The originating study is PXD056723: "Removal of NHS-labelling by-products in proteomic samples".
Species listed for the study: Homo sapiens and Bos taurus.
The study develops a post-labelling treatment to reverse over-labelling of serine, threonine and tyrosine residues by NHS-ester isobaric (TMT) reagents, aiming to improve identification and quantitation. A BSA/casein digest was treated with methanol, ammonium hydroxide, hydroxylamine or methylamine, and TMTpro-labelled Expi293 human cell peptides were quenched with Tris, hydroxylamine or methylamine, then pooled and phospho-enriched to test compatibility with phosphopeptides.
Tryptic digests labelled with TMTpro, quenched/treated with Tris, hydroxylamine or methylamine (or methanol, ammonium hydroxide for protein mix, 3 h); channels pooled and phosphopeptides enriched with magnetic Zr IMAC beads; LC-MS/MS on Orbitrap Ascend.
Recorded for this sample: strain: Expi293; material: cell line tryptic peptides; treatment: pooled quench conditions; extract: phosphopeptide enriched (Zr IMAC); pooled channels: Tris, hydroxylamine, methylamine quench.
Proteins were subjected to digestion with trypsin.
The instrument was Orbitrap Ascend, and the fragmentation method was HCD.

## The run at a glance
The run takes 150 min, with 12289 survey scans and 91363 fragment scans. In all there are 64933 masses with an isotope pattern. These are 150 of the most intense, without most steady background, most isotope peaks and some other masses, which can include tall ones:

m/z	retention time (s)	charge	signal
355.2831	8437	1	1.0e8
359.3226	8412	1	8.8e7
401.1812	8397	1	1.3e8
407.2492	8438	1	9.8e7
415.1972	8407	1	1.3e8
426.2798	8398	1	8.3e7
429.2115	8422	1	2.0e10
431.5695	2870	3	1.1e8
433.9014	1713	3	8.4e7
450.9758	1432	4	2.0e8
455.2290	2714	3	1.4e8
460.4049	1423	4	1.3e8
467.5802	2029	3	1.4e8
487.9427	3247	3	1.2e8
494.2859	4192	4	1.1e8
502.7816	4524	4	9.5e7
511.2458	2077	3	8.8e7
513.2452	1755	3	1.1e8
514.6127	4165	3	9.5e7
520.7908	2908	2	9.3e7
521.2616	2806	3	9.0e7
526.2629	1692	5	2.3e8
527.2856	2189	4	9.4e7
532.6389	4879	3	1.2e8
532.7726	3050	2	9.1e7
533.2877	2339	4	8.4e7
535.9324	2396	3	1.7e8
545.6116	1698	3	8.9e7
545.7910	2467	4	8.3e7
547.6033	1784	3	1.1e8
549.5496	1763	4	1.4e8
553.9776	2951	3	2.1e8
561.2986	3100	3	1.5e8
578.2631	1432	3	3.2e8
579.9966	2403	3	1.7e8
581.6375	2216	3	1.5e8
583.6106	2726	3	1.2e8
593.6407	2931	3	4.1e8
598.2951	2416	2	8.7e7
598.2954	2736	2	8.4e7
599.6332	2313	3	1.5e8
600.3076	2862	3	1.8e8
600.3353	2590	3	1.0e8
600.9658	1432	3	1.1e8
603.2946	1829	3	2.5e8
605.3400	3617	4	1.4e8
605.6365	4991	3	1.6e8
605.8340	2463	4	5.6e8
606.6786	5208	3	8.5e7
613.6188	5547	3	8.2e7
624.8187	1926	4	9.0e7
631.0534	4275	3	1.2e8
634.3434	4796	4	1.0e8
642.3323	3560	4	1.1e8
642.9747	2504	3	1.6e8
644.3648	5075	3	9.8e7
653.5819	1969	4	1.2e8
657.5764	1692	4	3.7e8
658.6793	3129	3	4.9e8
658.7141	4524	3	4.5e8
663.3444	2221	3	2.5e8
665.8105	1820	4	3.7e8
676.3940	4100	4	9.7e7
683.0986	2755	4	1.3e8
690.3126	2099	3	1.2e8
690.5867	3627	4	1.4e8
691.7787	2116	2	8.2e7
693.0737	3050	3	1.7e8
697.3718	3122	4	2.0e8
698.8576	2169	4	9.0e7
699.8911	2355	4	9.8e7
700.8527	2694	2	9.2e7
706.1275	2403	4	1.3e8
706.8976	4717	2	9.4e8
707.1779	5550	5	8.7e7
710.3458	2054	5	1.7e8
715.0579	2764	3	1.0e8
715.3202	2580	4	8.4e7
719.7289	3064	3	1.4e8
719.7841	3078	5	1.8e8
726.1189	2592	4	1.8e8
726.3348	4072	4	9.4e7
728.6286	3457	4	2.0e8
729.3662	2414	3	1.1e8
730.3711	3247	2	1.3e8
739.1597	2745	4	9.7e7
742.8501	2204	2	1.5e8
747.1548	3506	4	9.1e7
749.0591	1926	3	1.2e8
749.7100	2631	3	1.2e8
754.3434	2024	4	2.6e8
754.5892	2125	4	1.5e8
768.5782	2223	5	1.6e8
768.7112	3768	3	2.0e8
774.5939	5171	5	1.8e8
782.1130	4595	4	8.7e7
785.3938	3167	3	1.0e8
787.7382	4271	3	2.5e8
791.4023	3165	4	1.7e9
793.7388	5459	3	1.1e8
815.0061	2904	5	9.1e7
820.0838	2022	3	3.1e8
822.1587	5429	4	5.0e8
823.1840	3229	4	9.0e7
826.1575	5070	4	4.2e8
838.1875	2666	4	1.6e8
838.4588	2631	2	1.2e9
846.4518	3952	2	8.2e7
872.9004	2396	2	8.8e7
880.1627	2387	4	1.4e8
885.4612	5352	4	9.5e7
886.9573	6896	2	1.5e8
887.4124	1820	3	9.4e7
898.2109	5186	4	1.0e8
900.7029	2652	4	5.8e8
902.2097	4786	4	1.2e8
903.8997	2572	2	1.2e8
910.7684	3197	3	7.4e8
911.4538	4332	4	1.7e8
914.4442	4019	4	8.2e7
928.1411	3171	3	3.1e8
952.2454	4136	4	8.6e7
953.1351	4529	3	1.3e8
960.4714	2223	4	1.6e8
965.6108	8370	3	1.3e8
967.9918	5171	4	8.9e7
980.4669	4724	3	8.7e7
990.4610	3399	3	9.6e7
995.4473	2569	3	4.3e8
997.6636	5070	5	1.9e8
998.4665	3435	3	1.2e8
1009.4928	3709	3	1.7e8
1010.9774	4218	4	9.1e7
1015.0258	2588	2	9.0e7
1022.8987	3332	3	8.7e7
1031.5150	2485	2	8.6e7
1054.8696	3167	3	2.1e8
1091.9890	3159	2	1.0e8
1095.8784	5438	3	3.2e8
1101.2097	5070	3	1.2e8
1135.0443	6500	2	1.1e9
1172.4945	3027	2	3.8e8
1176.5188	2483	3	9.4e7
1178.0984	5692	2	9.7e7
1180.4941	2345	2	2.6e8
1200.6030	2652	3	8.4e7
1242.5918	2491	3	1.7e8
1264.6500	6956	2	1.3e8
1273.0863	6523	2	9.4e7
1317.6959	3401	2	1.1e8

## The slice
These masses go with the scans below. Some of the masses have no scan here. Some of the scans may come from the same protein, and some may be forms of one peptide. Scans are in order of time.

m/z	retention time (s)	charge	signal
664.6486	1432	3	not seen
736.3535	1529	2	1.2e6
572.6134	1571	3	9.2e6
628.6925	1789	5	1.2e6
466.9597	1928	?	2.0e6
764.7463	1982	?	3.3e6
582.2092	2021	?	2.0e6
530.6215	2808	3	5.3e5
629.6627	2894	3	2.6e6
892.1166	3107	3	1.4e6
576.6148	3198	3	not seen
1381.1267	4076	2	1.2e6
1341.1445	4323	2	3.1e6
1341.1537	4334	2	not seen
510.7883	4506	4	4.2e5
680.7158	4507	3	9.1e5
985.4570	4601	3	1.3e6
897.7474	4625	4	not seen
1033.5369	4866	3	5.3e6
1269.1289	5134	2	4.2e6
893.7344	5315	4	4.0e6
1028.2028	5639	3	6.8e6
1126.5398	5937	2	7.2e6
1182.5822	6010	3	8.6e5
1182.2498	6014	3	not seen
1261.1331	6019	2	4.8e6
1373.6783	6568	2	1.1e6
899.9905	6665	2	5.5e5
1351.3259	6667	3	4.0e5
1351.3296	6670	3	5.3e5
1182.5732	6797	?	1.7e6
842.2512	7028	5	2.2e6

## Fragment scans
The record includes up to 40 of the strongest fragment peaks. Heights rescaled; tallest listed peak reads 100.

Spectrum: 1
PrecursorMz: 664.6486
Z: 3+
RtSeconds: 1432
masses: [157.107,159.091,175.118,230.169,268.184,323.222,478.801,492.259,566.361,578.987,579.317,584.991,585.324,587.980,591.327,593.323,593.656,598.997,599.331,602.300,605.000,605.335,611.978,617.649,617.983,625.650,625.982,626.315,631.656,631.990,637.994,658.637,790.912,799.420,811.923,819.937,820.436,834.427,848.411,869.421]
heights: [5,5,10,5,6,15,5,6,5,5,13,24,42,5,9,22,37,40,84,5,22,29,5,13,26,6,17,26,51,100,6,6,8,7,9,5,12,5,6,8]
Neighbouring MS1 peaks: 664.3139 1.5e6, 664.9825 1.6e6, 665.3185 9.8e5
Assigned peaks: none
Suggested sequence: no peptide assigned

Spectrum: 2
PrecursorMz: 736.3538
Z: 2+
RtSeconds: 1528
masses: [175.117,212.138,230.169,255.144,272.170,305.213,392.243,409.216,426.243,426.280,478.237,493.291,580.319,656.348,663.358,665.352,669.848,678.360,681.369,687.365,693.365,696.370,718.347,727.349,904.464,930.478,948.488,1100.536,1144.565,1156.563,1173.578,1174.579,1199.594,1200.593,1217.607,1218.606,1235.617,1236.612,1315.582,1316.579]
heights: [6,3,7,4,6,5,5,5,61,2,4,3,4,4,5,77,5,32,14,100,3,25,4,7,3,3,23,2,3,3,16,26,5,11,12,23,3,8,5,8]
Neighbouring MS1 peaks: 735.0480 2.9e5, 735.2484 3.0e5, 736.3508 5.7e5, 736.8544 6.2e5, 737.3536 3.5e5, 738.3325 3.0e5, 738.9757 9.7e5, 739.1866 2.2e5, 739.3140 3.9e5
Assigned peaks:
175.12: y1
255.14: y2-NH3
272.17: y2
305.21: tag ion
392.24: b1
409.22: y4-NH3
426.24: y4
493.29: b2
580.32: b3
663.36: b4-H2O
681.37: b4
687.37: prec-H3PO4++
693.37: y7-H3PO4
727.35: prec-H2O++
948.49: b7-H3PO4
Suggested sequence: [+304.2071]-STSTPTS[+79.9663]PGPR (95%)
From: Ataxin-2-like protein (ATXN2L, Q8WWM7)

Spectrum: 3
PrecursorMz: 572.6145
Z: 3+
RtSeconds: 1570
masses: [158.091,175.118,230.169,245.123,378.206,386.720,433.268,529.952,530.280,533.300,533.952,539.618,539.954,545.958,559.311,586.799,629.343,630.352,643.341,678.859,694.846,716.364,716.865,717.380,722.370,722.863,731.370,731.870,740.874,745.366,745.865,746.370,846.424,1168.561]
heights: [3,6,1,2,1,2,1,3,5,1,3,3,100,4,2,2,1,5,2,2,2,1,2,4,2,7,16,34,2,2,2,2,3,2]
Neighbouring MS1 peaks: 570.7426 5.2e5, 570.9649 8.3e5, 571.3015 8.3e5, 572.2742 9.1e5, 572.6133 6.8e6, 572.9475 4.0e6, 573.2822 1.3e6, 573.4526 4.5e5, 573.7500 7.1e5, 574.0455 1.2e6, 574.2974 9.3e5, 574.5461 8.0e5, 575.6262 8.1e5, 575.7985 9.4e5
Assigned peaks:
158.09: y1-NH3
175.12: y1
245.12: y2-NH3
386.72: b5-H3PO4++
433.27: b1
530.28: y10++
533.30: y5
539.95: prec-H3PO4+++
559.31: b3-H3PO4
586.80: b9-H3PO4++
630.35: y6
643.34: b10-H3PO4++
678.86: b11-H3PO4++
717.38: y7
722.37: b12-H3PO4++
846.42: y8
Suggested sequence: [+304.2071]-QGS[+79.9663]GRESPSLASR (99%)
From: Ataxin-2-like protein (ATXN2L, Q8WWM7)

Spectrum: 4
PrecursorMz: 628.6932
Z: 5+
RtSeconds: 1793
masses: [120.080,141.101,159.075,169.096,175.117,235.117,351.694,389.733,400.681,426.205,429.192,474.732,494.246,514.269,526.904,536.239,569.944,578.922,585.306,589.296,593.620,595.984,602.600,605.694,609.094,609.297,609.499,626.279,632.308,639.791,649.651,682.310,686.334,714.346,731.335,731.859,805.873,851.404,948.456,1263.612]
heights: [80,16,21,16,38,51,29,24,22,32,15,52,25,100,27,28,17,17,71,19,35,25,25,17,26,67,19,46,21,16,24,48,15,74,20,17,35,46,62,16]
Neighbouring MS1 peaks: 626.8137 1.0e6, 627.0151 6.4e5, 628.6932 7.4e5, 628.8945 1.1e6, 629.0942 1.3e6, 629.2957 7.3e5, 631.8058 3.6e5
Assigned peaks:
120.08: imm F
141.10: AP-CO internal
169.10: AP internal
175.12: y1
235.12: PH internal
351.69: b4-H3PO4++
400.68: b4++
426.21: y9++
429.19: b5++
474.73: y10++
514.27: y6
536.24: b12+++
578.92: b14+++
585.31: y7
589.30: b9-H3PO4++
602.60: b15+++
609.09: prec-H3PO4^5
609.30: prec-H3PO4^5 isotope
609.50: prec-H3PO4^5 2nd isotope
626.28: b16+++
632.31: y13++
682.31: b18+++
686.33: b11-H3PO4++
714.35: y8
731.34: b19+++
731.86: y16++
851.40: y9
948.46: y10
1263.61: y13
Suggested sequence: [+304.2071]-RGS[+79.9663]DGPTYGHGHAGAAPAFPHEAPGGGAR (99%)
From: Zinc finger protein GLI2 (GLI2, P10070)

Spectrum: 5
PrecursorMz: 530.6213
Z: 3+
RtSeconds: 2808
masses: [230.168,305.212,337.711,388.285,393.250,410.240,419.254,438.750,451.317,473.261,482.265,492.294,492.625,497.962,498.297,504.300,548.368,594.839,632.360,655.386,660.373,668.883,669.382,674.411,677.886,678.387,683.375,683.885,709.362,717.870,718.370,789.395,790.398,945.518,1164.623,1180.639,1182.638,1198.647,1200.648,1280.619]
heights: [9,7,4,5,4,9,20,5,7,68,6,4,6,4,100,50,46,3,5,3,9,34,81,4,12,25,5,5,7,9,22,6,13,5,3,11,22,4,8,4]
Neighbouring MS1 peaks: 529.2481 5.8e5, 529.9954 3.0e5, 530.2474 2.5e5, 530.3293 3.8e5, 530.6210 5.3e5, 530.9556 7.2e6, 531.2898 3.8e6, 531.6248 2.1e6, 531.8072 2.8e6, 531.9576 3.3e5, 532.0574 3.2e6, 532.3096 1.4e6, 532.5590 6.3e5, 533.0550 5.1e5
Assigned peaks: none
Suggested sequence: unassigned

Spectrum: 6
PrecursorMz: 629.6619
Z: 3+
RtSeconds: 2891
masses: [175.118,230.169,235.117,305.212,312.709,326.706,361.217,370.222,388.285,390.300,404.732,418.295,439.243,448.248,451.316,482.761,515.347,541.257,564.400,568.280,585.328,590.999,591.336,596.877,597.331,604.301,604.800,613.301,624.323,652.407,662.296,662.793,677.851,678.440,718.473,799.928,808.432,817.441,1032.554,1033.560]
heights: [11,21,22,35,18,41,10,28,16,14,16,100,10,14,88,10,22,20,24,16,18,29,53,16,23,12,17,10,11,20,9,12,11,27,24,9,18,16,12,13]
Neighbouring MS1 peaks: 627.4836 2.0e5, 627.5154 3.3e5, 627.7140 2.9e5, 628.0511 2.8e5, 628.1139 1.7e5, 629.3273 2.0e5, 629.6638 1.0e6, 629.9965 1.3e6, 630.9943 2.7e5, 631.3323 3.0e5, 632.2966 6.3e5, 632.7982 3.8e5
Assigned peaks:
235.12: PH internal
305.21: tag ion
326.71: b3++
361.22: b4-H3PO4++
390.30: a1
404.73: b5-H3PO4++
418.30: b1
439.24: y5-NH3++
448.25: b6-H3PO4++
451.32: y1
482.76: y6-NH3++
515.35: b2
564.40: y2
613.30: b9-H3PO4++
652.41: b3
662.30: b9++
662.79: b9++ isotope
678.44: y3
Suggested sequence: [+304.2071]-LPHS[+79.9663]SSSENIK[+304.2071] (60%) / [+304.2071]-LPHSS[+79.9663]SSENIK[+304.2071] (35%) / [+304.2071]-LPHSSS[+79.9663]SENIK[+304.2071] (5%)
The fragments leave the site open.
From: Protein phosphatase Slingshot homolog 2 (SSH2, Q76I76)

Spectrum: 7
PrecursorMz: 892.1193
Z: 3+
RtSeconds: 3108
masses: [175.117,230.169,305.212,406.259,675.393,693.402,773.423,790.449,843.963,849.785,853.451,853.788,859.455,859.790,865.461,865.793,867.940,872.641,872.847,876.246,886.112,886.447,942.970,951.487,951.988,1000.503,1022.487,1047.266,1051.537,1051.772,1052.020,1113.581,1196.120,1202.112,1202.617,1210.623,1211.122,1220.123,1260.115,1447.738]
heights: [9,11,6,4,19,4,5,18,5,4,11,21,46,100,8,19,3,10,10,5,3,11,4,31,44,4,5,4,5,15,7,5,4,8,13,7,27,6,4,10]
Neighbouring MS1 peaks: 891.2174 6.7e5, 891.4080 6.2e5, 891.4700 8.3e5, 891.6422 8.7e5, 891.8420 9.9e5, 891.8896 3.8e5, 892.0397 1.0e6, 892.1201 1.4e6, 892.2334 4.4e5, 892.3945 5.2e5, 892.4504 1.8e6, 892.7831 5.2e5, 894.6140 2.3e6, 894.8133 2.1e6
Assigned peaks:
175.12: y1
305.21: tag ion
406.26: b1
675.39: b4-H3PO4
693.40: y7
773.42: y8-NH3
790.45: y8
859.46: y17++
886.11: prec-H2O+++
886.45: prec-NH3+++
942.97: y19-NH3++
951.49: y19++
951.99: y19++ isotope
1447.74: y15
Suggested sequence: [+304.2071]-TLSS[+79.9663]PSNRPSGETSVPPPPAVGR (75%) / [+304.2071]-TLS[+79.9663]SPSNRPSGETSVPPPPAVGR (10%)
The fragments leave the site open.
From: Ataxin-2-like protein (ATXN2L, Q8WWM7)

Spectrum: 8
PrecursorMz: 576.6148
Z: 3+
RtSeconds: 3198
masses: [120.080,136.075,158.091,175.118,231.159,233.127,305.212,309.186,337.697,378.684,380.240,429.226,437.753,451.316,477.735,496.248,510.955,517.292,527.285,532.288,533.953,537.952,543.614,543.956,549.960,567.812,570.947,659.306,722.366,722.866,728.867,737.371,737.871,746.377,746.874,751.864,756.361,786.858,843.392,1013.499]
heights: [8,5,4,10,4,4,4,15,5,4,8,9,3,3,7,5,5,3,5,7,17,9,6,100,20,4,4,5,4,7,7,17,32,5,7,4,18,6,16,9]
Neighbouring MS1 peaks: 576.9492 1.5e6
Assigned peaks:
120.08: imm F
136.08: imm Y
158.09: y1-NH3
175.12: y1
231.16: b1++
305.21: tag ion
309.19: b3-H3PO4++
337.70: b4-H3PO4++
378.68: y6++
437.75: b6-H3PO4++
477.74: b6-H2O++
496.25: y4
543.96: prec-H3PO4+++
567.81: b8-H3PO4++
659.31: y5
756.36: y6
843.39: y7
1013.50: y9
Suggested sequence: [+304.2071]-RSS[+79.9663]GISPYFSSR (75%) / [+304.2071]-RS[+79.9663]SGISPYFSSR (25%)
The fragments leave the site open.
From: Zinc finger protein GLI2 (GLI2, P10070)

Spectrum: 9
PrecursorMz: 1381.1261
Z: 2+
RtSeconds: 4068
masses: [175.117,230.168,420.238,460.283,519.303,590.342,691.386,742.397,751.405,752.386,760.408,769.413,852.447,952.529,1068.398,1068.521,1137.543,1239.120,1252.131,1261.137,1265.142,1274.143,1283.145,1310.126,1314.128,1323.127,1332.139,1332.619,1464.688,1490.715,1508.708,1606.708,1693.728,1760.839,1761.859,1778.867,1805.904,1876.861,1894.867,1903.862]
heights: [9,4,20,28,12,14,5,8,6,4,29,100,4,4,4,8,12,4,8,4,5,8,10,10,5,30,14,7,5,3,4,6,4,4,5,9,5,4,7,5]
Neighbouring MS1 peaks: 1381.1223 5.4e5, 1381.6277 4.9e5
Assigned peaks:
175.12: y1
420.24: b1
460.28: y4
519.30: b2
590.34: b3
691.39: b4
751.41: y7-H2O
752.39: y7-NH3
760.41: b5-H3PO4
769.41: y7
852.45: y8-H3PO4
1068.52: b7
1137.54: b8-H2O
1332.14: prec-H3PO4++
1464.69: b11-H2O
1508.71: y14-H3PO4
1606.71: y14
1693.73: y15
1894.87: b15-H3PO4
1903.86: y17
Suggested sequence: [+304.2071]-DVATS[+79.9663]PISPTENNTT[+79.9663]PPDALTR (90%)
From: Serine/threonine-protein kinase PAK 1 (PAK1, Q13153)

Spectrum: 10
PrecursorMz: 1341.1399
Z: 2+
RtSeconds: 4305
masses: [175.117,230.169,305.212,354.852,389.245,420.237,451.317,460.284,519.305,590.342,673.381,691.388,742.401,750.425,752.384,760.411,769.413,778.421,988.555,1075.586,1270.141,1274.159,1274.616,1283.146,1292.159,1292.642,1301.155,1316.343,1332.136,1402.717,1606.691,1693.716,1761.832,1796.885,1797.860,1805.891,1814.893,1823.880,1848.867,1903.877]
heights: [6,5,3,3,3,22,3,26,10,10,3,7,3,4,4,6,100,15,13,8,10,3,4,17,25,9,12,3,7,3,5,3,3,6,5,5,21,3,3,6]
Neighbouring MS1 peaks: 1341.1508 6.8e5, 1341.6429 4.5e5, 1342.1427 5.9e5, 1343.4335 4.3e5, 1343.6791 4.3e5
Compared with scan 9, the neutral mass is about 79.97 Da lighter. The peaks in common include that scan's b3, b4, y1, y4, y7, y14, y15 and y17. Moved by the same mass: that scan's b7 to 988.56.
Assigned peaks:
175.12: y1
305.21: tag ion
389.25: y3
420.24: b1
460.28: y4
519.31: b2
590.34: b3
673.38: b4-H2O
691.39: b4
750.43: a5
752.38: y7-NH3
760.41: b5-H2O
769.41: y7
778.42: b5
988.56: b7
1075.59: b8
1292.16: prec-H3PO4++
1332.14: prec-H2O++
1402.72: b11
1606.69: y14
1693.72: y15
1805.89: y17-H3PO4
1814.89: b15-H3PO4
1903.88: y17
Suggested sequence: [+304.2071]-DVATSPISPTENNTT[+79.9663]PPDALTR (95%)
From: Serine/threonine-protein kinase PAK 1 (PAK1, Q13153)

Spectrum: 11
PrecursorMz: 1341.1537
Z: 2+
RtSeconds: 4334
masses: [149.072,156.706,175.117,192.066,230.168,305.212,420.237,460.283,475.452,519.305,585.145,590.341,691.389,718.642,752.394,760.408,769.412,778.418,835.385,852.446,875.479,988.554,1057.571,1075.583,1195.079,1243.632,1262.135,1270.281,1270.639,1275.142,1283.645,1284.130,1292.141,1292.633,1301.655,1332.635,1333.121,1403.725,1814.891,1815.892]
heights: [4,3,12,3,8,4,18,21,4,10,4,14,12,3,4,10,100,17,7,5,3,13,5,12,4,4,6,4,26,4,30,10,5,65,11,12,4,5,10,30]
The same precursor as scan 10 and at about the same time. The peaks in common include that scan's b3, b4, b5, b7, b8, y1, y4 and y7.
Assigned peaks:
175.12: y1
305.21: tag ion
420.24: b1
460.28: y4
519.31: b2
590.34: b3
691.39: b4
760.41: b5-H2O
769.41: y7
778.42: b5
852.45: y8-H3PO4
875.48: b6
988.55: b7
1057.57: b8-H2O
1075.58: b8
1292.14: prec-H3PO4++
1332.64: prec-NH3++
1814.89: b15-H3PO4
Suggested sequence: [+304.2071]-DVATSPISPTENNTT[+79.9663]PPDALTR (95%)
From: Serine/threonine-protein kinase PAK 1 (PAK1, Q13153)

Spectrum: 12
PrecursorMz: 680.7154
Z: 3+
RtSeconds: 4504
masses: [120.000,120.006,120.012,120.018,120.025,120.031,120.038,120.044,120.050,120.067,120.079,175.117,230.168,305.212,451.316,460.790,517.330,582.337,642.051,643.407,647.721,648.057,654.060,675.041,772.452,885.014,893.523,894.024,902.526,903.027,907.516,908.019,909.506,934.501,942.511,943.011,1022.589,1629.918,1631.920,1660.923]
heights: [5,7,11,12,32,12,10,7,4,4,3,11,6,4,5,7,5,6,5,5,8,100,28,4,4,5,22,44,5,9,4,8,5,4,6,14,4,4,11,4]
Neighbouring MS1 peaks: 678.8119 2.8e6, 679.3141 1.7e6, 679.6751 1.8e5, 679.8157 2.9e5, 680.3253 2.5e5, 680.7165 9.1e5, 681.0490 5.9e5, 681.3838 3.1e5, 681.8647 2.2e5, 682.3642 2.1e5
Assigned peaks:
175.12: y1
305.21: tag ion
460.79: b3-H3PO4++
517.33: b4-H3PO4++
643.41: y5
648.06: prec-H3PO4+++
675.04: prec-NH3+++
772.45: y6
909.51: y7
1022.59: y8
Suggested sequence: [+304.2071]-K[+304.2071]NS[+79.9663]IHELLLER (99%)
From: Protein phosphatase Slingshot homolog 2 (SSH2, Q76I76)

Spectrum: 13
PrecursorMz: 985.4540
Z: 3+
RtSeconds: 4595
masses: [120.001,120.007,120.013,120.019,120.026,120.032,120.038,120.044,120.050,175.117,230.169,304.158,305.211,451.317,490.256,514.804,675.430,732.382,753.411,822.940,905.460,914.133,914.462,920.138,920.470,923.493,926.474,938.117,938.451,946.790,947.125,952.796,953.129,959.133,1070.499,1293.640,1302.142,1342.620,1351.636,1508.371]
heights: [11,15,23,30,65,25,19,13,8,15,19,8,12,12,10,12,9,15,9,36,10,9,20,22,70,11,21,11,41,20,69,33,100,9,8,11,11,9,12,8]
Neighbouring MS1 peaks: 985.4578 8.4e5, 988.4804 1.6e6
Assigned peaks:
175.12: y1
304.16: y2
305.21: tag ion
490.26: y4
732.38: y6
822.94: b13-H3PO4++
923.49: b6
952.80: prec-H3PO4+++
953.13: prec-H3PO4+++ isotope
Suggested sequence: [+304.2071]-STSTLEIQPSRAS[+79.9663]PTS[+79.9663]DIESVER (45%) / [+304.2071]-STSTLEIQPSRAS[+79.9663]PT[+79.9663]SDIESVER (15%) / [+304.2071]-STSTLEIQPS[+79.9663]RASPTS[+79.9663]DIESVER (10%) / [+304.2071]-S[+79.9663]TSTLEIQPSRASPTS[+79.9663]DIESVER (5%)
The fragments leave the site open.
From: DDB1- and CUL4-associated factor 5 (DCAF5, Q96JK2), if the peptide is right

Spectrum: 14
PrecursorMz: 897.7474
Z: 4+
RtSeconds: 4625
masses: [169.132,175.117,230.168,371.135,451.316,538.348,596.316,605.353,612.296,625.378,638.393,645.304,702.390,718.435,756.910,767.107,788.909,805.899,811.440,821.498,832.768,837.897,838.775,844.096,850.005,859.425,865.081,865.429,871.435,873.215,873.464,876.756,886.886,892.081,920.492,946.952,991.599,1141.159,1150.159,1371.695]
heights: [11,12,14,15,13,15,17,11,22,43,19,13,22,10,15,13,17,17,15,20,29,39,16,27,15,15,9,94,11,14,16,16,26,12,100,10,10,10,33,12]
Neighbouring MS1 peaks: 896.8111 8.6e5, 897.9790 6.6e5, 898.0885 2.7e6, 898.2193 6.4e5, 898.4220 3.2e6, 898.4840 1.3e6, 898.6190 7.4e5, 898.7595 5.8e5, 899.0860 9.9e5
Assigned peaks:
451.32: y1
538.35: y2
596.32: y9-H3PO4++
625.38: y3
645.30: y9++
767.11: b13+++
821.50: y5
850.01: b7++
991.60: b10++
1141.16: b13-H2O++
1150.16: b13++
Suggested sequence: [+304.2071]-GK[+304.2071]EK[+304.2071]EVDGLLTSEPM[+15.9949]GS[+79.9663]PVSSK[+304.2071] (90%)
From: Ataxin-2-like protein (ATXN2L, Q8WWM7)

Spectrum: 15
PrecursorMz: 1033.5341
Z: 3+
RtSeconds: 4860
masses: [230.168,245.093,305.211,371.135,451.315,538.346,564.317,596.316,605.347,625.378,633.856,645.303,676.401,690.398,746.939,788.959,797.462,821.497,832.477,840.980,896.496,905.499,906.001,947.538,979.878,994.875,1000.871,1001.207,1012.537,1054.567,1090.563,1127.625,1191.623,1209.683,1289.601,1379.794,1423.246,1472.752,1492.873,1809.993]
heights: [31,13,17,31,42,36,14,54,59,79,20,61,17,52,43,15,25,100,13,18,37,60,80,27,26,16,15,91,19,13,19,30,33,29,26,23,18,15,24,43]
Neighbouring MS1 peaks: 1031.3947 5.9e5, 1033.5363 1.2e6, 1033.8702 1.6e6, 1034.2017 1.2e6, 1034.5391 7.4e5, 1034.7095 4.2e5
Relative to scan 14, this peptide measures about 489.38 Da lighter. Recurring here: that scan's y1, y2, y3, y5 and y9++.
Assigned peaks:
245.09: PM[+15.9949] internal
305.21: tag ion
451.32: y1
538.35: y2
596.32: y9-H3PO4++
605.35: b5++
625.38: y3
633.86: b6++
645.30: y9++
690.40: b7++
746.94: b8++
797.46: b9++
821.50: y5
840.98: b10++
896.50: b11-H2O++
905.50: b11++
906.00: b11++ isotope
947.54: y7-H3PO4
1000.87: prec-H3PO4+++
1090.56: b15-H3PO4++
1191.62: y9-H3PO4
1209.68: b5
1289.60: y9
1379.79: b7
1492.87: b8
1809.99: b11
Suggested sequence: [+304.2071]-EK[+304.2071]EVDGLLTSEPM[+15.9949]GS[+79.9663]PVSSK[+304.2071] (99%)
From: Ataxin-2-like protein (ATXN2L, Q8WWM7)

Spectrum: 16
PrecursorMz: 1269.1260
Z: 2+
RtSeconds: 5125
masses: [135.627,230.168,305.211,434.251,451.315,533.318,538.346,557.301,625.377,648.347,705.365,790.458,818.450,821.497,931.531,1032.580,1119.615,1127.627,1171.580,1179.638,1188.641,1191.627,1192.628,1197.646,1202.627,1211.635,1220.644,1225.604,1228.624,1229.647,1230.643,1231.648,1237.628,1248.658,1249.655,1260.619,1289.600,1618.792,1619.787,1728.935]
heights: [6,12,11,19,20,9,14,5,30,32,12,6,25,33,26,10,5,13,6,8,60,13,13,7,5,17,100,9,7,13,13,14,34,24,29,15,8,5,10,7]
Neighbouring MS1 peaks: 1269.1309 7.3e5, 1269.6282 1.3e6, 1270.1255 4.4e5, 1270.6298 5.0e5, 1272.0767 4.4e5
Relative to scan 15, this peptide measures about 561.34 Da lighter. The peaks in common include that scan's y1, y2, y3, y5 and y9. Moved by the same mass: that scan's b5 to 648.35 (b3 here), b7 to 818.45 (b5 here), b8 to 931.53 (b6 here), b11 to 1248.66 (b9 here).
Assigned peaks:
305.21: tag ion
434.25: b1
451.32: y1
533.32: b2
538.35: y2
625.38: y3
648.35: b3
705.37: b4
790.46: a5
818.45: b5
821.50: y5
931.53: b6
1032.58: b7
1119.62: b8
1191.63: y9-H3PO4
1192.63: y9-H3PO4 isotope
1225.60: y9-CH4SO
1230.64: b9-H2O
1231.65: b9-H2O isotope
1248.66: b9
1249.66: b9 isotope
1260.62: prec-NH3++
1289.60: y9
1618.79: b13-H3PO4
1619.79: b13-H3PO4 isotope
Suggested sequence: [+304.2071]-EVDGLLTSEPM[+15.9949]GS[+79.9663]PVSSK[+304.2071] (99%)
From: Ataxin-2-like protein (ATXN2L, Q8WWM7)

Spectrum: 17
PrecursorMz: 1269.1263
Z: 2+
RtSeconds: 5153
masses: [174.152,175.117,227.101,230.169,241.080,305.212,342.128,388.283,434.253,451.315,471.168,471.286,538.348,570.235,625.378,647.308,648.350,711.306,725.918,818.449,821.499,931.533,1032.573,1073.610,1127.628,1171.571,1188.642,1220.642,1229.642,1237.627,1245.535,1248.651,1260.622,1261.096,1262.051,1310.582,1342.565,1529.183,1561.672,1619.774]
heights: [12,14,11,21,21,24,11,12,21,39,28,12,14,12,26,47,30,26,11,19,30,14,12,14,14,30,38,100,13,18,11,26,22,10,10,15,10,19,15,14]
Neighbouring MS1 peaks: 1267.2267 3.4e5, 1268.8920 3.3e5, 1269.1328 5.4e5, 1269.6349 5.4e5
The same precursor as scan 16 and at about the same time. Recurring here: scan 16's b5, b6, b7, b9, y1, y2, y3 and y5.
Assigned peaks:
305.21: tag ion
434.25: b1
451.32: y1
538.35: y2
625.38: y3
648.35: b3
818.45: b5
821.50: y5
931.53: b6
1032.57: b7
1248.65: b9
1260.62: prec-NH3++
Suggested sequence: [+304.2071]-EVDGLLTSEPM[+15.9949]GS[+79.9663]PVSSK[+304.2071] (98%)
From: Ataxin-2-like protein (ATXN2L, Q8WWM7)

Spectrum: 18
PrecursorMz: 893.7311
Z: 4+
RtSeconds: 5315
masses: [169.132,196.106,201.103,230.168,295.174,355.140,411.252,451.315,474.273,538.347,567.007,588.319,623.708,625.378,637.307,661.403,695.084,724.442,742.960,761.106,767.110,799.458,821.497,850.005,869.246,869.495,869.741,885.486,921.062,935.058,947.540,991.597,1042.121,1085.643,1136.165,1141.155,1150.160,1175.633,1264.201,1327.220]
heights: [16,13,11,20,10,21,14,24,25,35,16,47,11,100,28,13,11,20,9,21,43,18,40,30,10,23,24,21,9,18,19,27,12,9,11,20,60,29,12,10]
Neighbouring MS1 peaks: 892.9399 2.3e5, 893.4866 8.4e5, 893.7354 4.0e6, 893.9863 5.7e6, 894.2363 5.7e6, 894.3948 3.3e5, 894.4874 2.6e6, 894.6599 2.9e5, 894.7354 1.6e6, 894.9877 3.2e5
Against scan 14, this peptide measures about 16.07 Da lighter. The peaks in common include that scan's b7++, b10++, b13++, b13+++, y1, y2, y3 and y5.
Assigned peaks:
411.25: y5++
451.32: y1
474.27: y7-H3PO4++
538.35: y2
567.01: b7+++
588.32: y9-H3PO4++
623.71: b9+++
625.38: y3
637.31: y9++
661.40: b10+++
695.08: b11+++
724.44: y4
742.96: b5++
767.11: b13+++
799.46: b14+++
821.50: y5
850.01: b7++
869.25: prec-H3PO4++++
869.50: prec-H3PO4++++ isotope
869.74: prec-H3PO4++++ 2nd isotope
935.06: b9++
947.54: y7-H3PO4
991.60: b10++
1042.12: b11++
1085.64: b12++
1141.16: b13-H2O++
1150.16: b13++
1175.63: y9-H3PO4
1264.20: b15++
1327.22: b17-H3PO4++
Suggested sequence: [+304.2071]-GK[+304.2071]EK[+304.2071]EVDGLLTSEPMGS[+79.9663]PVSSK[+304.2071] (99%)
From: Ataxin-2-like protein (ATXN2L, Q8WWM7)

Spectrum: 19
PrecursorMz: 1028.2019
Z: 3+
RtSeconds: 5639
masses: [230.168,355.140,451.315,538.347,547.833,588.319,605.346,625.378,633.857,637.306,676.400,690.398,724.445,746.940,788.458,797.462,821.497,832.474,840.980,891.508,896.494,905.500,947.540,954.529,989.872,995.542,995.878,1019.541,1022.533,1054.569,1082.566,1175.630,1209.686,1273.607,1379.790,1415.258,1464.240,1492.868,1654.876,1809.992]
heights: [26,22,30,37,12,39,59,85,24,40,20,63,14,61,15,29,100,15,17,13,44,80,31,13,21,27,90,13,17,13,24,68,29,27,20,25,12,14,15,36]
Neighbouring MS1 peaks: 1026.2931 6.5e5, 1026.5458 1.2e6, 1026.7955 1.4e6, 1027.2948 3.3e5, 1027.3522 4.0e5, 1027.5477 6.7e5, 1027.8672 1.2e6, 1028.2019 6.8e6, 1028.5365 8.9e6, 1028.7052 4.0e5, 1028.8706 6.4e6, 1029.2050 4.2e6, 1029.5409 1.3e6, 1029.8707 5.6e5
Against scan 15, the neutral mass is about 16.00 Da lighter. The peaks in common include scan 15's b9++, b10++, b11, b11++, y1, y2, y3 and y5. Moved by the same mass, divided by the ion's charge: scan 15's y9 to 1273.61, y9++ to 637.31.
Assigned peaks:
451.32: y1
538.35: y2
547.83: b4++
588.32: y9-H3PO4++
605.35: b5++
625.38: y3
633.86: b6++
637.31: y9++
690.40: b7++
724.45: y4
746.94: b8++
788.46: b9-H2O++
797.46: b9++
821.50: y5
840.98: b10++
896.49: b11-H2O++
905.50: b11++
947.54: y7-H3PO4
995.54: prec-H3PO4+++
995.88: prec-H3PO4+++ isotope
1019.54: b13++
1022.53: prec-NH3+++
1082.57: b15-H3PO4++
1175.63: y9-H3PO4
1209.69: b5
1273.61: y9
1379.79: b7
1492.87: b8
1809.99: b11
Suggested sequence: [+304.2071]-EK[+304.2071]EVDGLLTSEPMGS[+79.9663]PVSSK[+304.2071] (99%)
From: Ataxin-2-like protein (ATXN2L, Q8WWM7)

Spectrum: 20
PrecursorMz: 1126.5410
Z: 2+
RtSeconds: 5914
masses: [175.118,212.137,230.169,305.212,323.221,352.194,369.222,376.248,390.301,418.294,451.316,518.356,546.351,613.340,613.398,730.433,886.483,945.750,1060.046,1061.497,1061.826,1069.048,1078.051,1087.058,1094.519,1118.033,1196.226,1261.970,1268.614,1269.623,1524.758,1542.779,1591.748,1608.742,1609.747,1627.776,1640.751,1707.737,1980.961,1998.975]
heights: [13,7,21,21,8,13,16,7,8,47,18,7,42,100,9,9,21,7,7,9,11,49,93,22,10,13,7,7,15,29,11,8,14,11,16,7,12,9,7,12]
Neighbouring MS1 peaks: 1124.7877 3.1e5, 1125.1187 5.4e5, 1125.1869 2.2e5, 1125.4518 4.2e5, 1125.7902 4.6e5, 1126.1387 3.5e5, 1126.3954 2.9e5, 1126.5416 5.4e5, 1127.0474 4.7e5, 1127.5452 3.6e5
Assigned peaks:
175.12: y1
305.21: tag ion
352.19: y3-NH3
369.22: y3
390.30: a1
418.29: b1
518.36: a2
546.35: b2
613.34: y5
730.43: b4
886.48: b6-H3PO4
1118.03: prec-NH3++
1268.61: y11
1608.74: y15-H3PO4
1609.75: y15-H3PO4 isotope
Suggested sequence: [+304.2071]-LQPSSS[+79.9663]PENSLDPFPPR (75%) / [+304.2071]-LQPSS[+79.9663]SPENSLDPFPPR (20%)
The fragments leave the site open.
From: Ataxin-2-like protein (ATXN2L, Q8WWM7)

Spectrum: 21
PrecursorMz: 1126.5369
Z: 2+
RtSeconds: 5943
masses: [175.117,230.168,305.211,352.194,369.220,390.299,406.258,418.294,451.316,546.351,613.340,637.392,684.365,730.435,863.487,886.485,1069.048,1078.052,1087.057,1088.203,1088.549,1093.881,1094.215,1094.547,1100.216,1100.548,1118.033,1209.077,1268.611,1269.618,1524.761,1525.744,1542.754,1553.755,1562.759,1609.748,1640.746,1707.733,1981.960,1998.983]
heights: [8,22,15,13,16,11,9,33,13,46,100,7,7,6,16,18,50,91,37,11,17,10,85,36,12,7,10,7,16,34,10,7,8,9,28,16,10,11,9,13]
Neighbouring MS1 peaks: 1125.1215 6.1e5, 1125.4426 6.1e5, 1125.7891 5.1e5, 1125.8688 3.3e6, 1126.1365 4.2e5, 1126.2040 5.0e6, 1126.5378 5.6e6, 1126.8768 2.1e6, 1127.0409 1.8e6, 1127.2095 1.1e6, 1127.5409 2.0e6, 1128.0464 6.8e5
Assigned peaks:
175.12: y1
305.21: tag ion
352.19: y3-NH3
369.22: y3
390.30: a1
418.29: b1
546.35: b2
613.34: y5
730.44: b4
886.49: b6-H3PO4
1118.03: prec-NH3++
1268.61: y11
Suggested sequence: [+304.2071]-LQPSSS[+79.9663]PENSLDPFPPR (65%) / [+304.2071]-LQPSS[+79.9663]SPENSLDPFPPR (20%)
The fragments leave the site open.
From: Ataxin-2-like protein (ATXN2L, Q8WWM7)

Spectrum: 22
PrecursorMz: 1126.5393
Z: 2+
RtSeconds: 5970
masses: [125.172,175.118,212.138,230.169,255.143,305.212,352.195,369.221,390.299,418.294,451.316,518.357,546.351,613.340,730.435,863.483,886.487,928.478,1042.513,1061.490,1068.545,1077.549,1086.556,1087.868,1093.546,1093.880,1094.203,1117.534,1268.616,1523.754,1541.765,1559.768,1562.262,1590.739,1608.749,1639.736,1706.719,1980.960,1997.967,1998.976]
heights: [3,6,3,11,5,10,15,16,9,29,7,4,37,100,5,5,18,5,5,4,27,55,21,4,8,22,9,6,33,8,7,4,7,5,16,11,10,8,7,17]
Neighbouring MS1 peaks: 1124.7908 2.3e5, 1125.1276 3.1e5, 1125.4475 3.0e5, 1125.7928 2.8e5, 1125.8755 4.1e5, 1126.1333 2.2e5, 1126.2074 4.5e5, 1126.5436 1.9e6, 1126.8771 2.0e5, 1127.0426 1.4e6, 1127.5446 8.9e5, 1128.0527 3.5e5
Assigned peaks:
175.12: y1
255.14: y2-NH3
305.21: tag ion
352.20: y3-NH3
369.22: y3
390.30: a1
418.29: b1
518.36: a2
546.35: b2
613.34: y5
730.44: b4
886.49: b6-H3PO4
928.48: y8
1042.51: y9
1077.55: prec-H3PO4++
1117.53: prec-H2O++
1268.62: y11
1541.77: b12-H3PO4
1608.75: y15-H3PO4
1639.74: b12
1706.72: y15
Suggested sequence: [+304.2071]-LQPSSS[+79.9663]PENSLDPFPPR (80%) / [+304.2071]-LQPSS[+79.9663]SPENSLDPFPPR (20%)
The fragments leave the site open.
From: Ataxin-2-like protein (ATXN2L, Q8WWM7)

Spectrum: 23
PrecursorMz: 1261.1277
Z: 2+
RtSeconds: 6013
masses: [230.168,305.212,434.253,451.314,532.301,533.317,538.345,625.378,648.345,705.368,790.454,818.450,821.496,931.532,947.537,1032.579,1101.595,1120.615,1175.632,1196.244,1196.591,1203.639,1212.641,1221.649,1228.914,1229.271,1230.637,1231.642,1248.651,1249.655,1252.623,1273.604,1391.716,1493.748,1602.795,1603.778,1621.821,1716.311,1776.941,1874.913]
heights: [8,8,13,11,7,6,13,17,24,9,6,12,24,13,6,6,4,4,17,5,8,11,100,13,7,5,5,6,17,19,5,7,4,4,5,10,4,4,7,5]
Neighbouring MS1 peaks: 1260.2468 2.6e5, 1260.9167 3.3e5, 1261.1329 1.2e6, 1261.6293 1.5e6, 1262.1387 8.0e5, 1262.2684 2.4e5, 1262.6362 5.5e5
Compared with scan 16, the neutral mass is about 16.00 Da lighter. Recurring here: scan 16's b5, b6, b7, b9, y1, y2, y3 and y5. Shifted by that mass: scan 16's y9 to 1273.60.
Assigned peaks:
305.21: tag ion
434.25: b1
451.31: y1
533.32: b2
538.35: y2
625.38: y3
648.35: b3
705.37: b4
790.45: a5
818.45: b5
821.50: y5
931.53: b6
947.54: y7-H3PO4
1032.58: b7
1101.60: b8-H2O
1175.63: y9-H3PO4
1230.64: b9-H2O
1231.64: b9-H2O isotope
1248.65: b9
1249.66: b9 isotope
1252.62: prec-NH3++
1273.60: y9
1602.80: b13-H3PO4
Suggested sequence: [+304.2071]-EVDGLLTSEPMGS[+79.9663]PVSSK[+304.2071] (99%)
From: Ataxin-2-like protein (ATXN2L, Q8WWM7)

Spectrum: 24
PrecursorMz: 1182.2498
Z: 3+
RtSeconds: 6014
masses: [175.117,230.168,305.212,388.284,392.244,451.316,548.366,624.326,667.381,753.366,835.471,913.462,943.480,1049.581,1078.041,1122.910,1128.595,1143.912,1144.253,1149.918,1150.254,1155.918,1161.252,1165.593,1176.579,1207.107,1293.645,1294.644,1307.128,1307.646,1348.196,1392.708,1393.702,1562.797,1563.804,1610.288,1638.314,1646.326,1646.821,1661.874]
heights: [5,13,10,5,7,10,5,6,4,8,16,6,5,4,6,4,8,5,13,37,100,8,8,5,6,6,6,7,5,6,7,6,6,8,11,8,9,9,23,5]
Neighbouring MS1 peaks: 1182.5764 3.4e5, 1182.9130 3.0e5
Assigned peaks:
175.12: y1
305.21: tag ion
392.24: b1
624.33: b3-H3PO4
667.38: y6
753.37: b4-H3PO4
835.47: y8
1176.58: prec-NH3+++
1293.65: y12
1294.64: y12 isotope
1392.71: y13
1393.70: y13 isotope
1562.80: y15
1563.80: y15 isotope
1661.87: y16
Suggested sequence: [+304.2071]-SYS[+79.9663]EPEK[+304.2071]MNEVGIVEEAEPAPLGPQR (85%)
From: Protein Shroom3 (SHROOM3, Q8TF72)

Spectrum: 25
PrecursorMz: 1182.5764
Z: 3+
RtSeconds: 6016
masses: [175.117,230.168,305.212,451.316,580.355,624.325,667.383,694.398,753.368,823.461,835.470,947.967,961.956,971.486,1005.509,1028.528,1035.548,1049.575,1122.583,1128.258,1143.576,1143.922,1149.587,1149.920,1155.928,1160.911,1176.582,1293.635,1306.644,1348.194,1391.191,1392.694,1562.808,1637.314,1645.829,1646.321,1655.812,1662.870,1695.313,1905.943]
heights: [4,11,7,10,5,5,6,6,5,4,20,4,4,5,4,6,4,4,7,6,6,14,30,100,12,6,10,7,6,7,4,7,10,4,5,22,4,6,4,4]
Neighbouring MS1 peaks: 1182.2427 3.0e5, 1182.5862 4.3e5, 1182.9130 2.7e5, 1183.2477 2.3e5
Assigned peaks:
175.12: y1
305.21: tag ion
624.33: b3-H3PO4
667.38: y6
753.37: b4-H3PO4
835.47: y8
971.49: b12-H3PO4++
1035.55: y10
1149.59: prec-H3PO4+++
1149.92: prec-H3PO4+++ isotope
1293.64: y12
1306.64: b18-H3PO4++
1392.69: y13
1562.81: y15
Suggested sequence: [+304.2071]-SYS[+79.9663]EPEK[+304.2071]MNEVGIVEEAEPAPLGPQR picked at isotope +1 (40%) / [+304.2071]-S[+79.9663]YSEPEK[+304.2071]MNEVGIVEEAEPAPLGPQR picked at isotope +1 (35%) / [+304.2071]-SYS[+79.9663]EPEK[+304.2071]MN[+0.9840]EVGIVEEAEPAPLGPQR (15%)
From: Protein Shroom3 (SHROOM3, Q8TF72)

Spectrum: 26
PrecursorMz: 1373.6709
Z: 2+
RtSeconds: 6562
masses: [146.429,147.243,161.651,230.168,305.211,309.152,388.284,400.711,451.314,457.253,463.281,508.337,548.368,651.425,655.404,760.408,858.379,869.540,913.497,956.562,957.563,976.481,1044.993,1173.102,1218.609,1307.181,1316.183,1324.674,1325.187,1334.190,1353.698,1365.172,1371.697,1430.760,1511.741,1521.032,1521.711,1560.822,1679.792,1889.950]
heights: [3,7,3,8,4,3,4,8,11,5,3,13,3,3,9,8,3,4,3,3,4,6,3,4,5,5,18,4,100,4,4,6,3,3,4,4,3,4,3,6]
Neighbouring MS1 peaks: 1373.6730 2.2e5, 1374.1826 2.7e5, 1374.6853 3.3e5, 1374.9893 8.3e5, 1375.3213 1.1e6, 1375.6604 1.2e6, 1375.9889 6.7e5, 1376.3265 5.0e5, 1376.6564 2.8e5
Assigned peaks:
305.21: tag ion
451.31: y1
463.28: b2
508.34: y2
548.37: a3
655.40: y3
760.41: b5-H3PO4
858.38: b5
869.54: y5
956.56: y6
976.48: b7-H3PO4
1218.61: b9-H3PO4
1324.67: prec-H3PO4++
1365.17: prec-NH3++
1430.76: y11
Suggested sequence: [+304.2071]-GTLS[+79.9663]DSEIETNSATSTIFGK[+304.2071] (80%) / [+304.2071]-GTLSDS[+79.9663]EIETNSATSTIFGK[+304.2071] (5%)
The fragments leave the site open.
From: MAP kinase-activating death domain protein (MADD, Q8WXG6)

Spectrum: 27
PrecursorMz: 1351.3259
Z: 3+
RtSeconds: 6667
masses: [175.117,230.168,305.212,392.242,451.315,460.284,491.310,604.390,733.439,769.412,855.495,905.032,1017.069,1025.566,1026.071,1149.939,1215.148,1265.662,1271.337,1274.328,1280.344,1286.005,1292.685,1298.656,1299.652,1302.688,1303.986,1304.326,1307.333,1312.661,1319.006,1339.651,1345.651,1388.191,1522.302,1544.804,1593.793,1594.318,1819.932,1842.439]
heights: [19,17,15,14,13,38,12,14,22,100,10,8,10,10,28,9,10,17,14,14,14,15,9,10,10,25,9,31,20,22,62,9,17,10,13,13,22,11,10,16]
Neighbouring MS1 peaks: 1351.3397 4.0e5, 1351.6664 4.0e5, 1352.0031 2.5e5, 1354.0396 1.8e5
Assigned peaks:
175.12: y1
305.21: tag ion
392.24: b1
460.28: y4
491.31: b2
604.39: b3
733.44: b4
769.41: y7
855.50: b13++
905.03: b14++
1025.57: b17-H3PO4++
1026.07: b17-H3PO4++ isotope
Suggested sequence: [+304.2071]-SVIEPLPVTPTRDVATS[+79.9663]PISPTENNTT[+79.9663]PPDALTR picked at isotope +1 (40%) / [+304.2071]-SVIEPLPVTPTRDVATS[+79.9663]PIS[+79.9663]PTENNTTPPDALTR picked at isotope +1 (20%) / [+304.2071]-SVIEPLPVTPTRDVATS[+79.9663]PISPTENNT[+79.9663]TPPDALTR picked at isotope +1 (5%) / [+304.2071]-SVIEPLPVTPTRDVATS[+79.9663]PISPT[+79.9663]ENNTTPPDALTR picked at isotope +1 (5%)
The fragments leave the site open.
From: Serine/threonine-protein kinase PAK 1 (PAK1, Q13153), if the peptide is right

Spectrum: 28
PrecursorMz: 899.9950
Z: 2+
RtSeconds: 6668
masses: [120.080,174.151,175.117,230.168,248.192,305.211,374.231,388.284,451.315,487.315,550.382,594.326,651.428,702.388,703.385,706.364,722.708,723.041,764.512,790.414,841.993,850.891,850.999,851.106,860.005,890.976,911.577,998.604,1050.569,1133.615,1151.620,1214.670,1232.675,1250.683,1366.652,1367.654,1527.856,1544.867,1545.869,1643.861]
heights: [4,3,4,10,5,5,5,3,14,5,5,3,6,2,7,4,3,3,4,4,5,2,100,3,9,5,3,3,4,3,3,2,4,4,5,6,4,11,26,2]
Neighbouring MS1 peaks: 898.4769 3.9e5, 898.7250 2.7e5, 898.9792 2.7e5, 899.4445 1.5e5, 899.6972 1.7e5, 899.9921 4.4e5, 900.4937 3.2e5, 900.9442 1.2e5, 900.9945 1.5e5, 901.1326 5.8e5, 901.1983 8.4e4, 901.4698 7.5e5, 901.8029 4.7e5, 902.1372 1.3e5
Assigned peaks:
120.08: imm F
305.21: tag ion
451.32: y1
487.32: b2-H3PO4
550.38: y2
651.43: y3
703.39: b4-H3PO4
764.51: y4
790.41: b5-H3PO4
851.00: prec-H3PO4++
890.98: prec-H2O++
911.58: y5
998.60: y6
1050.57: b7-H3PO4
1151.62: b8-H3PO4
1250.68: b9-H3PO4
Suggested sequence: [+304.2071]-S[+79.9663]ISESFLTVK[+304.2071] (99%)
From: Protein phosphatase Slingshot homolog 2 (SSH2, Q76I76)

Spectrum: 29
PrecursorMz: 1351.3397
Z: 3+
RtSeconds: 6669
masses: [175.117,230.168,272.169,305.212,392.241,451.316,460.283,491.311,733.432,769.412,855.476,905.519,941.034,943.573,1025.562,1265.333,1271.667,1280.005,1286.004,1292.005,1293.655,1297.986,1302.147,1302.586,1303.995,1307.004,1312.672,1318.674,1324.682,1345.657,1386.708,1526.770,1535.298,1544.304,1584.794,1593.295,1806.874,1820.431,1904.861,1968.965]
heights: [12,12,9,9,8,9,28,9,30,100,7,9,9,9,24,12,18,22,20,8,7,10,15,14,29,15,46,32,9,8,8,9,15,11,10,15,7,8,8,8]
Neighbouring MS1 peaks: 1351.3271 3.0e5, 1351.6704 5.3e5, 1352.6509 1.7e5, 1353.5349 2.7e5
Assigned peaks:
175.12: y1
305.21: tag ion
392.24: b1
460.28: y4
491.31: b2
733.43: b4
769.41: y7
855.48: b13++
943.57: b6
1025.56: b17-H3PO4++
1271.67: b21++
1386.71: b23++
Suggested sequence: [+304.2071]-SVIEPLPVTPTRDVATS[+79.9663]PISPTENNTT[+79.9663]PPDALTR picked at isotope +1 (55%) / [+304.2071]-SVIEPLPVTPTRDVATS[+79.9663]PISPTENNT[+79.9663]TPPDALTR picked at isotope +1 (5%) / [+304.2071]-SVIEPLPVTPTRDVATS[+79.9663]PIS[+79.9663]PTENNTTPPDALTR picked at isotope +1 (5%) / [+304.2071]-SVIEPLPVTPTRDVATSPIS[+79.9663]PTENNTT[+79.9663]PPDALTR picked at isotope +1 (5%)
The fragments leave the site open.
From: Serine/threonine-protein kinase PAK 1 (PAK1, Q13153), if the peptide is right

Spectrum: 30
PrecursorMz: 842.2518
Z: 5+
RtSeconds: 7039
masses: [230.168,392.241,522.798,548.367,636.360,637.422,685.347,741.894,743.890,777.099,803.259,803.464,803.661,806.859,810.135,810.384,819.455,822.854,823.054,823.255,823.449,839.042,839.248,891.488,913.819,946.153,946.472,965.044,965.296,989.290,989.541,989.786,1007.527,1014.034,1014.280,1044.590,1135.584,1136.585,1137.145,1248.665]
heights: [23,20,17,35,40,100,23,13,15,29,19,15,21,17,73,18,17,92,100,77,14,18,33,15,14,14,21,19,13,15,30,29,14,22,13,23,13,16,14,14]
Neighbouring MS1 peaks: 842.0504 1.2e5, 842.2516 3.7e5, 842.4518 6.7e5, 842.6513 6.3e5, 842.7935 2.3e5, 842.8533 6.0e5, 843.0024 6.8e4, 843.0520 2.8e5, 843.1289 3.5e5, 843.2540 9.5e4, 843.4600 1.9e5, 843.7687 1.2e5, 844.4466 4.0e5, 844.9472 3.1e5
Assigned peaks:
392.24: b1
548.37: y2
636.36: b3
637.42: y6++
743.89: b10++
1007.53: b6
1135.58: b7
1136.59: b7 isotope
1248.67: b8
Suggested sequence: [+304.2071]-SPFIEEQLHTVLEK[+304.2071]S[+79.9663]PENS[+79.9663]PPVK[+304.2071]PK[+304.2071] (85%)
From: Protein Shroom3 (SHROOM3, Q8TF72)

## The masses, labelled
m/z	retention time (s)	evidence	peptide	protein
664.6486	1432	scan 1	unknown	-
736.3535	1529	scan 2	[+304.2071]-STSTPTS[+79.9663]PGPR	ATXN2L
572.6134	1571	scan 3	[+304.2071]-QGS[+79.9663]GRESPSLASR	ATXN2L
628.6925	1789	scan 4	[+304.2071]-RGS[+79.9663]DGPTYGHGHAGAAPAFPHEAPGGGAR	GLI2
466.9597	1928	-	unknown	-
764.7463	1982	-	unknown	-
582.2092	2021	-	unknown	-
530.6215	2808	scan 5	unknown	-
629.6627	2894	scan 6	[+304.2071]-LPHS[+79.9663]SSSENIK[+304.2071] (site uncertain)	SSH2
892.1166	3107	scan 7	[+304.2071]-TLSS[+79.9663]PSNRPSGETSVPPPPAVGR (site uncertain)	ATXN2L
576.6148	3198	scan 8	[+304.2071]-RSS[+79.9663]GISPYFSSR (site uncertain)	GLI2
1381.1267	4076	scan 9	[+304.2071]-DVATS[+79.9663]PISPTENNTT[+79.9663]PPDALTR	PAK1
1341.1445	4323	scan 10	[+304.2071]-DVATSPISPTENNTT[+79.9663]PPDALTR	PAK1
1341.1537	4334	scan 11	[+304.2071]-DVATSPISPTENNTT[+79.9663]PPDALTR	PAK1
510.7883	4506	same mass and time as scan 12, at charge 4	[+304.2071]-K[+304.2071]NS[+79.9663]IHELLLER	SSH2
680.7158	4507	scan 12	[+304.2071]-K[+304.2071]NS[+79.9663]IHELLLER	SSH2
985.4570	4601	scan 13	[+304.2071]-STSTLEIQPSRAS[+79.9663]PTS[+79.9663]DIESVER (only a guess)	DCAF5, if the peptide is right
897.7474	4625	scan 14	[+304.2071]-GK[+304.2071]EK[+304.2071]EVDGLLTSEPM[+15.9949]GS[+79.9663]PVSSK[+304.2071]	ATXN2L
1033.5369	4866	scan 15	[+304.2071]-EK[+304.2071]EVDGLLTSEPM[+15.9949]GS[+79.9663]PVSSK[+304.2071]	ATXN2L
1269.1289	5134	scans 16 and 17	[+304.2071]-EVDGLLTSEPM[+15.9949]GS[+79.9663]PVSSK[+304.2071]	ATXN2L
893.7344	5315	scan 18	[+304.2071]-GK[+304.2071]EK[+304.2071]EVDGLLTSEPMGS[+79.9663]PVSSK[+304.2071]	ATXN2L
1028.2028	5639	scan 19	[+304.2071]-EK[+304.2071]EVDGLLTSEPMGS[+79.9663]PVSSK[+304.2071]	ATXN2L
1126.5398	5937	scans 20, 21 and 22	[+304.2071]-LQPSSS[+79.9663]PENSLDPFPPR (site uncertain)	ATXN2L
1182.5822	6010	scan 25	[+304.2071]-SYS[+79.9663]EPEK[+304.2071]MNEVGIVEEAEPAPLGPQR picked at isotope +1 (modification uncertain)	SHROOM3
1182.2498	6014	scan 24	[+304.2071]-SYS[+79.9663]EPEK[+304.2071]MNEVGIVEEAEPAPLGPQR	SHROOM3
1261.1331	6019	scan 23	[+304.2071]-EVDGLLTSEPMGS[+79.9663]PVSSK[+304.2071]	ATXN2L
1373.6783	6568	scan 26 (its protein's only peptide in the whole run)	[+304.2071]-GTLS[+79.9663]DSEIETNSATSTIFGK[+304.2071] (site uncertain)	MADD (rests on one peptide)
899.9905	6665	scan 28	[+304.2071]-S[+79.9663]ISESFLTVK[+304.2071]	SSH2
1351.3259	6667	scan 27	[+304.2071]-SVIEPLPVTPTRDVATS[+79.9663]PISPTENNTT[+79.9663]PPDALTR picked at isotope +1 (only a guess)	PAK1, if the peptide is right
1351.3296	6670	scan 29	[+304.2071]-SVIEPLPVTPTRDVATS[+79.9663]PISPTENNTT[+79.9663]PPDALTR picked at isotope +1 (uncertain)	PAK1, if the peptide is right
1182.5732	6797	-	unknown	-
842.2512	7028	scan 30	[+304.2071]-SPFIEEQLHTVLEK[+304.2071]S[+79.9663]PENS[+79.9663]PPVK[+304.2071]PK[+304.2071]	SHROOM3

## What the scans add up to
- Scans 2, 3, 7, 14, 15, 16, 17, 18, 19, 20, 21, 22 and 23: 7 peptides of Ataxin-2-like protein (ATXN2L, Q8WWM7). These scans cover residues 333-345, 421-443, 554-570, 578-599 and 678-688 of its 1075 residues.
- Scans 4 and 8: 2 peptides of Zinc finger protein GLI2 (GLI2, P10070). These scans cover residues 822-833 and 939-967 of its 1586 residues.
- Scans 6, 12 and 28: 3 peptides of Protein phosphatase Slingshot homolog 2 (SSH2, Q76I76). These scans cover residues 36-45, 782-792 and 1212-1222 of its 1423 residues.
- Scans 24, 25 and 30: 2 peptides of Protein Shroom3 (SHROOM3, Q8TF72). These scans cover residues 425-449 and 1019-1044 of its 1996 residues.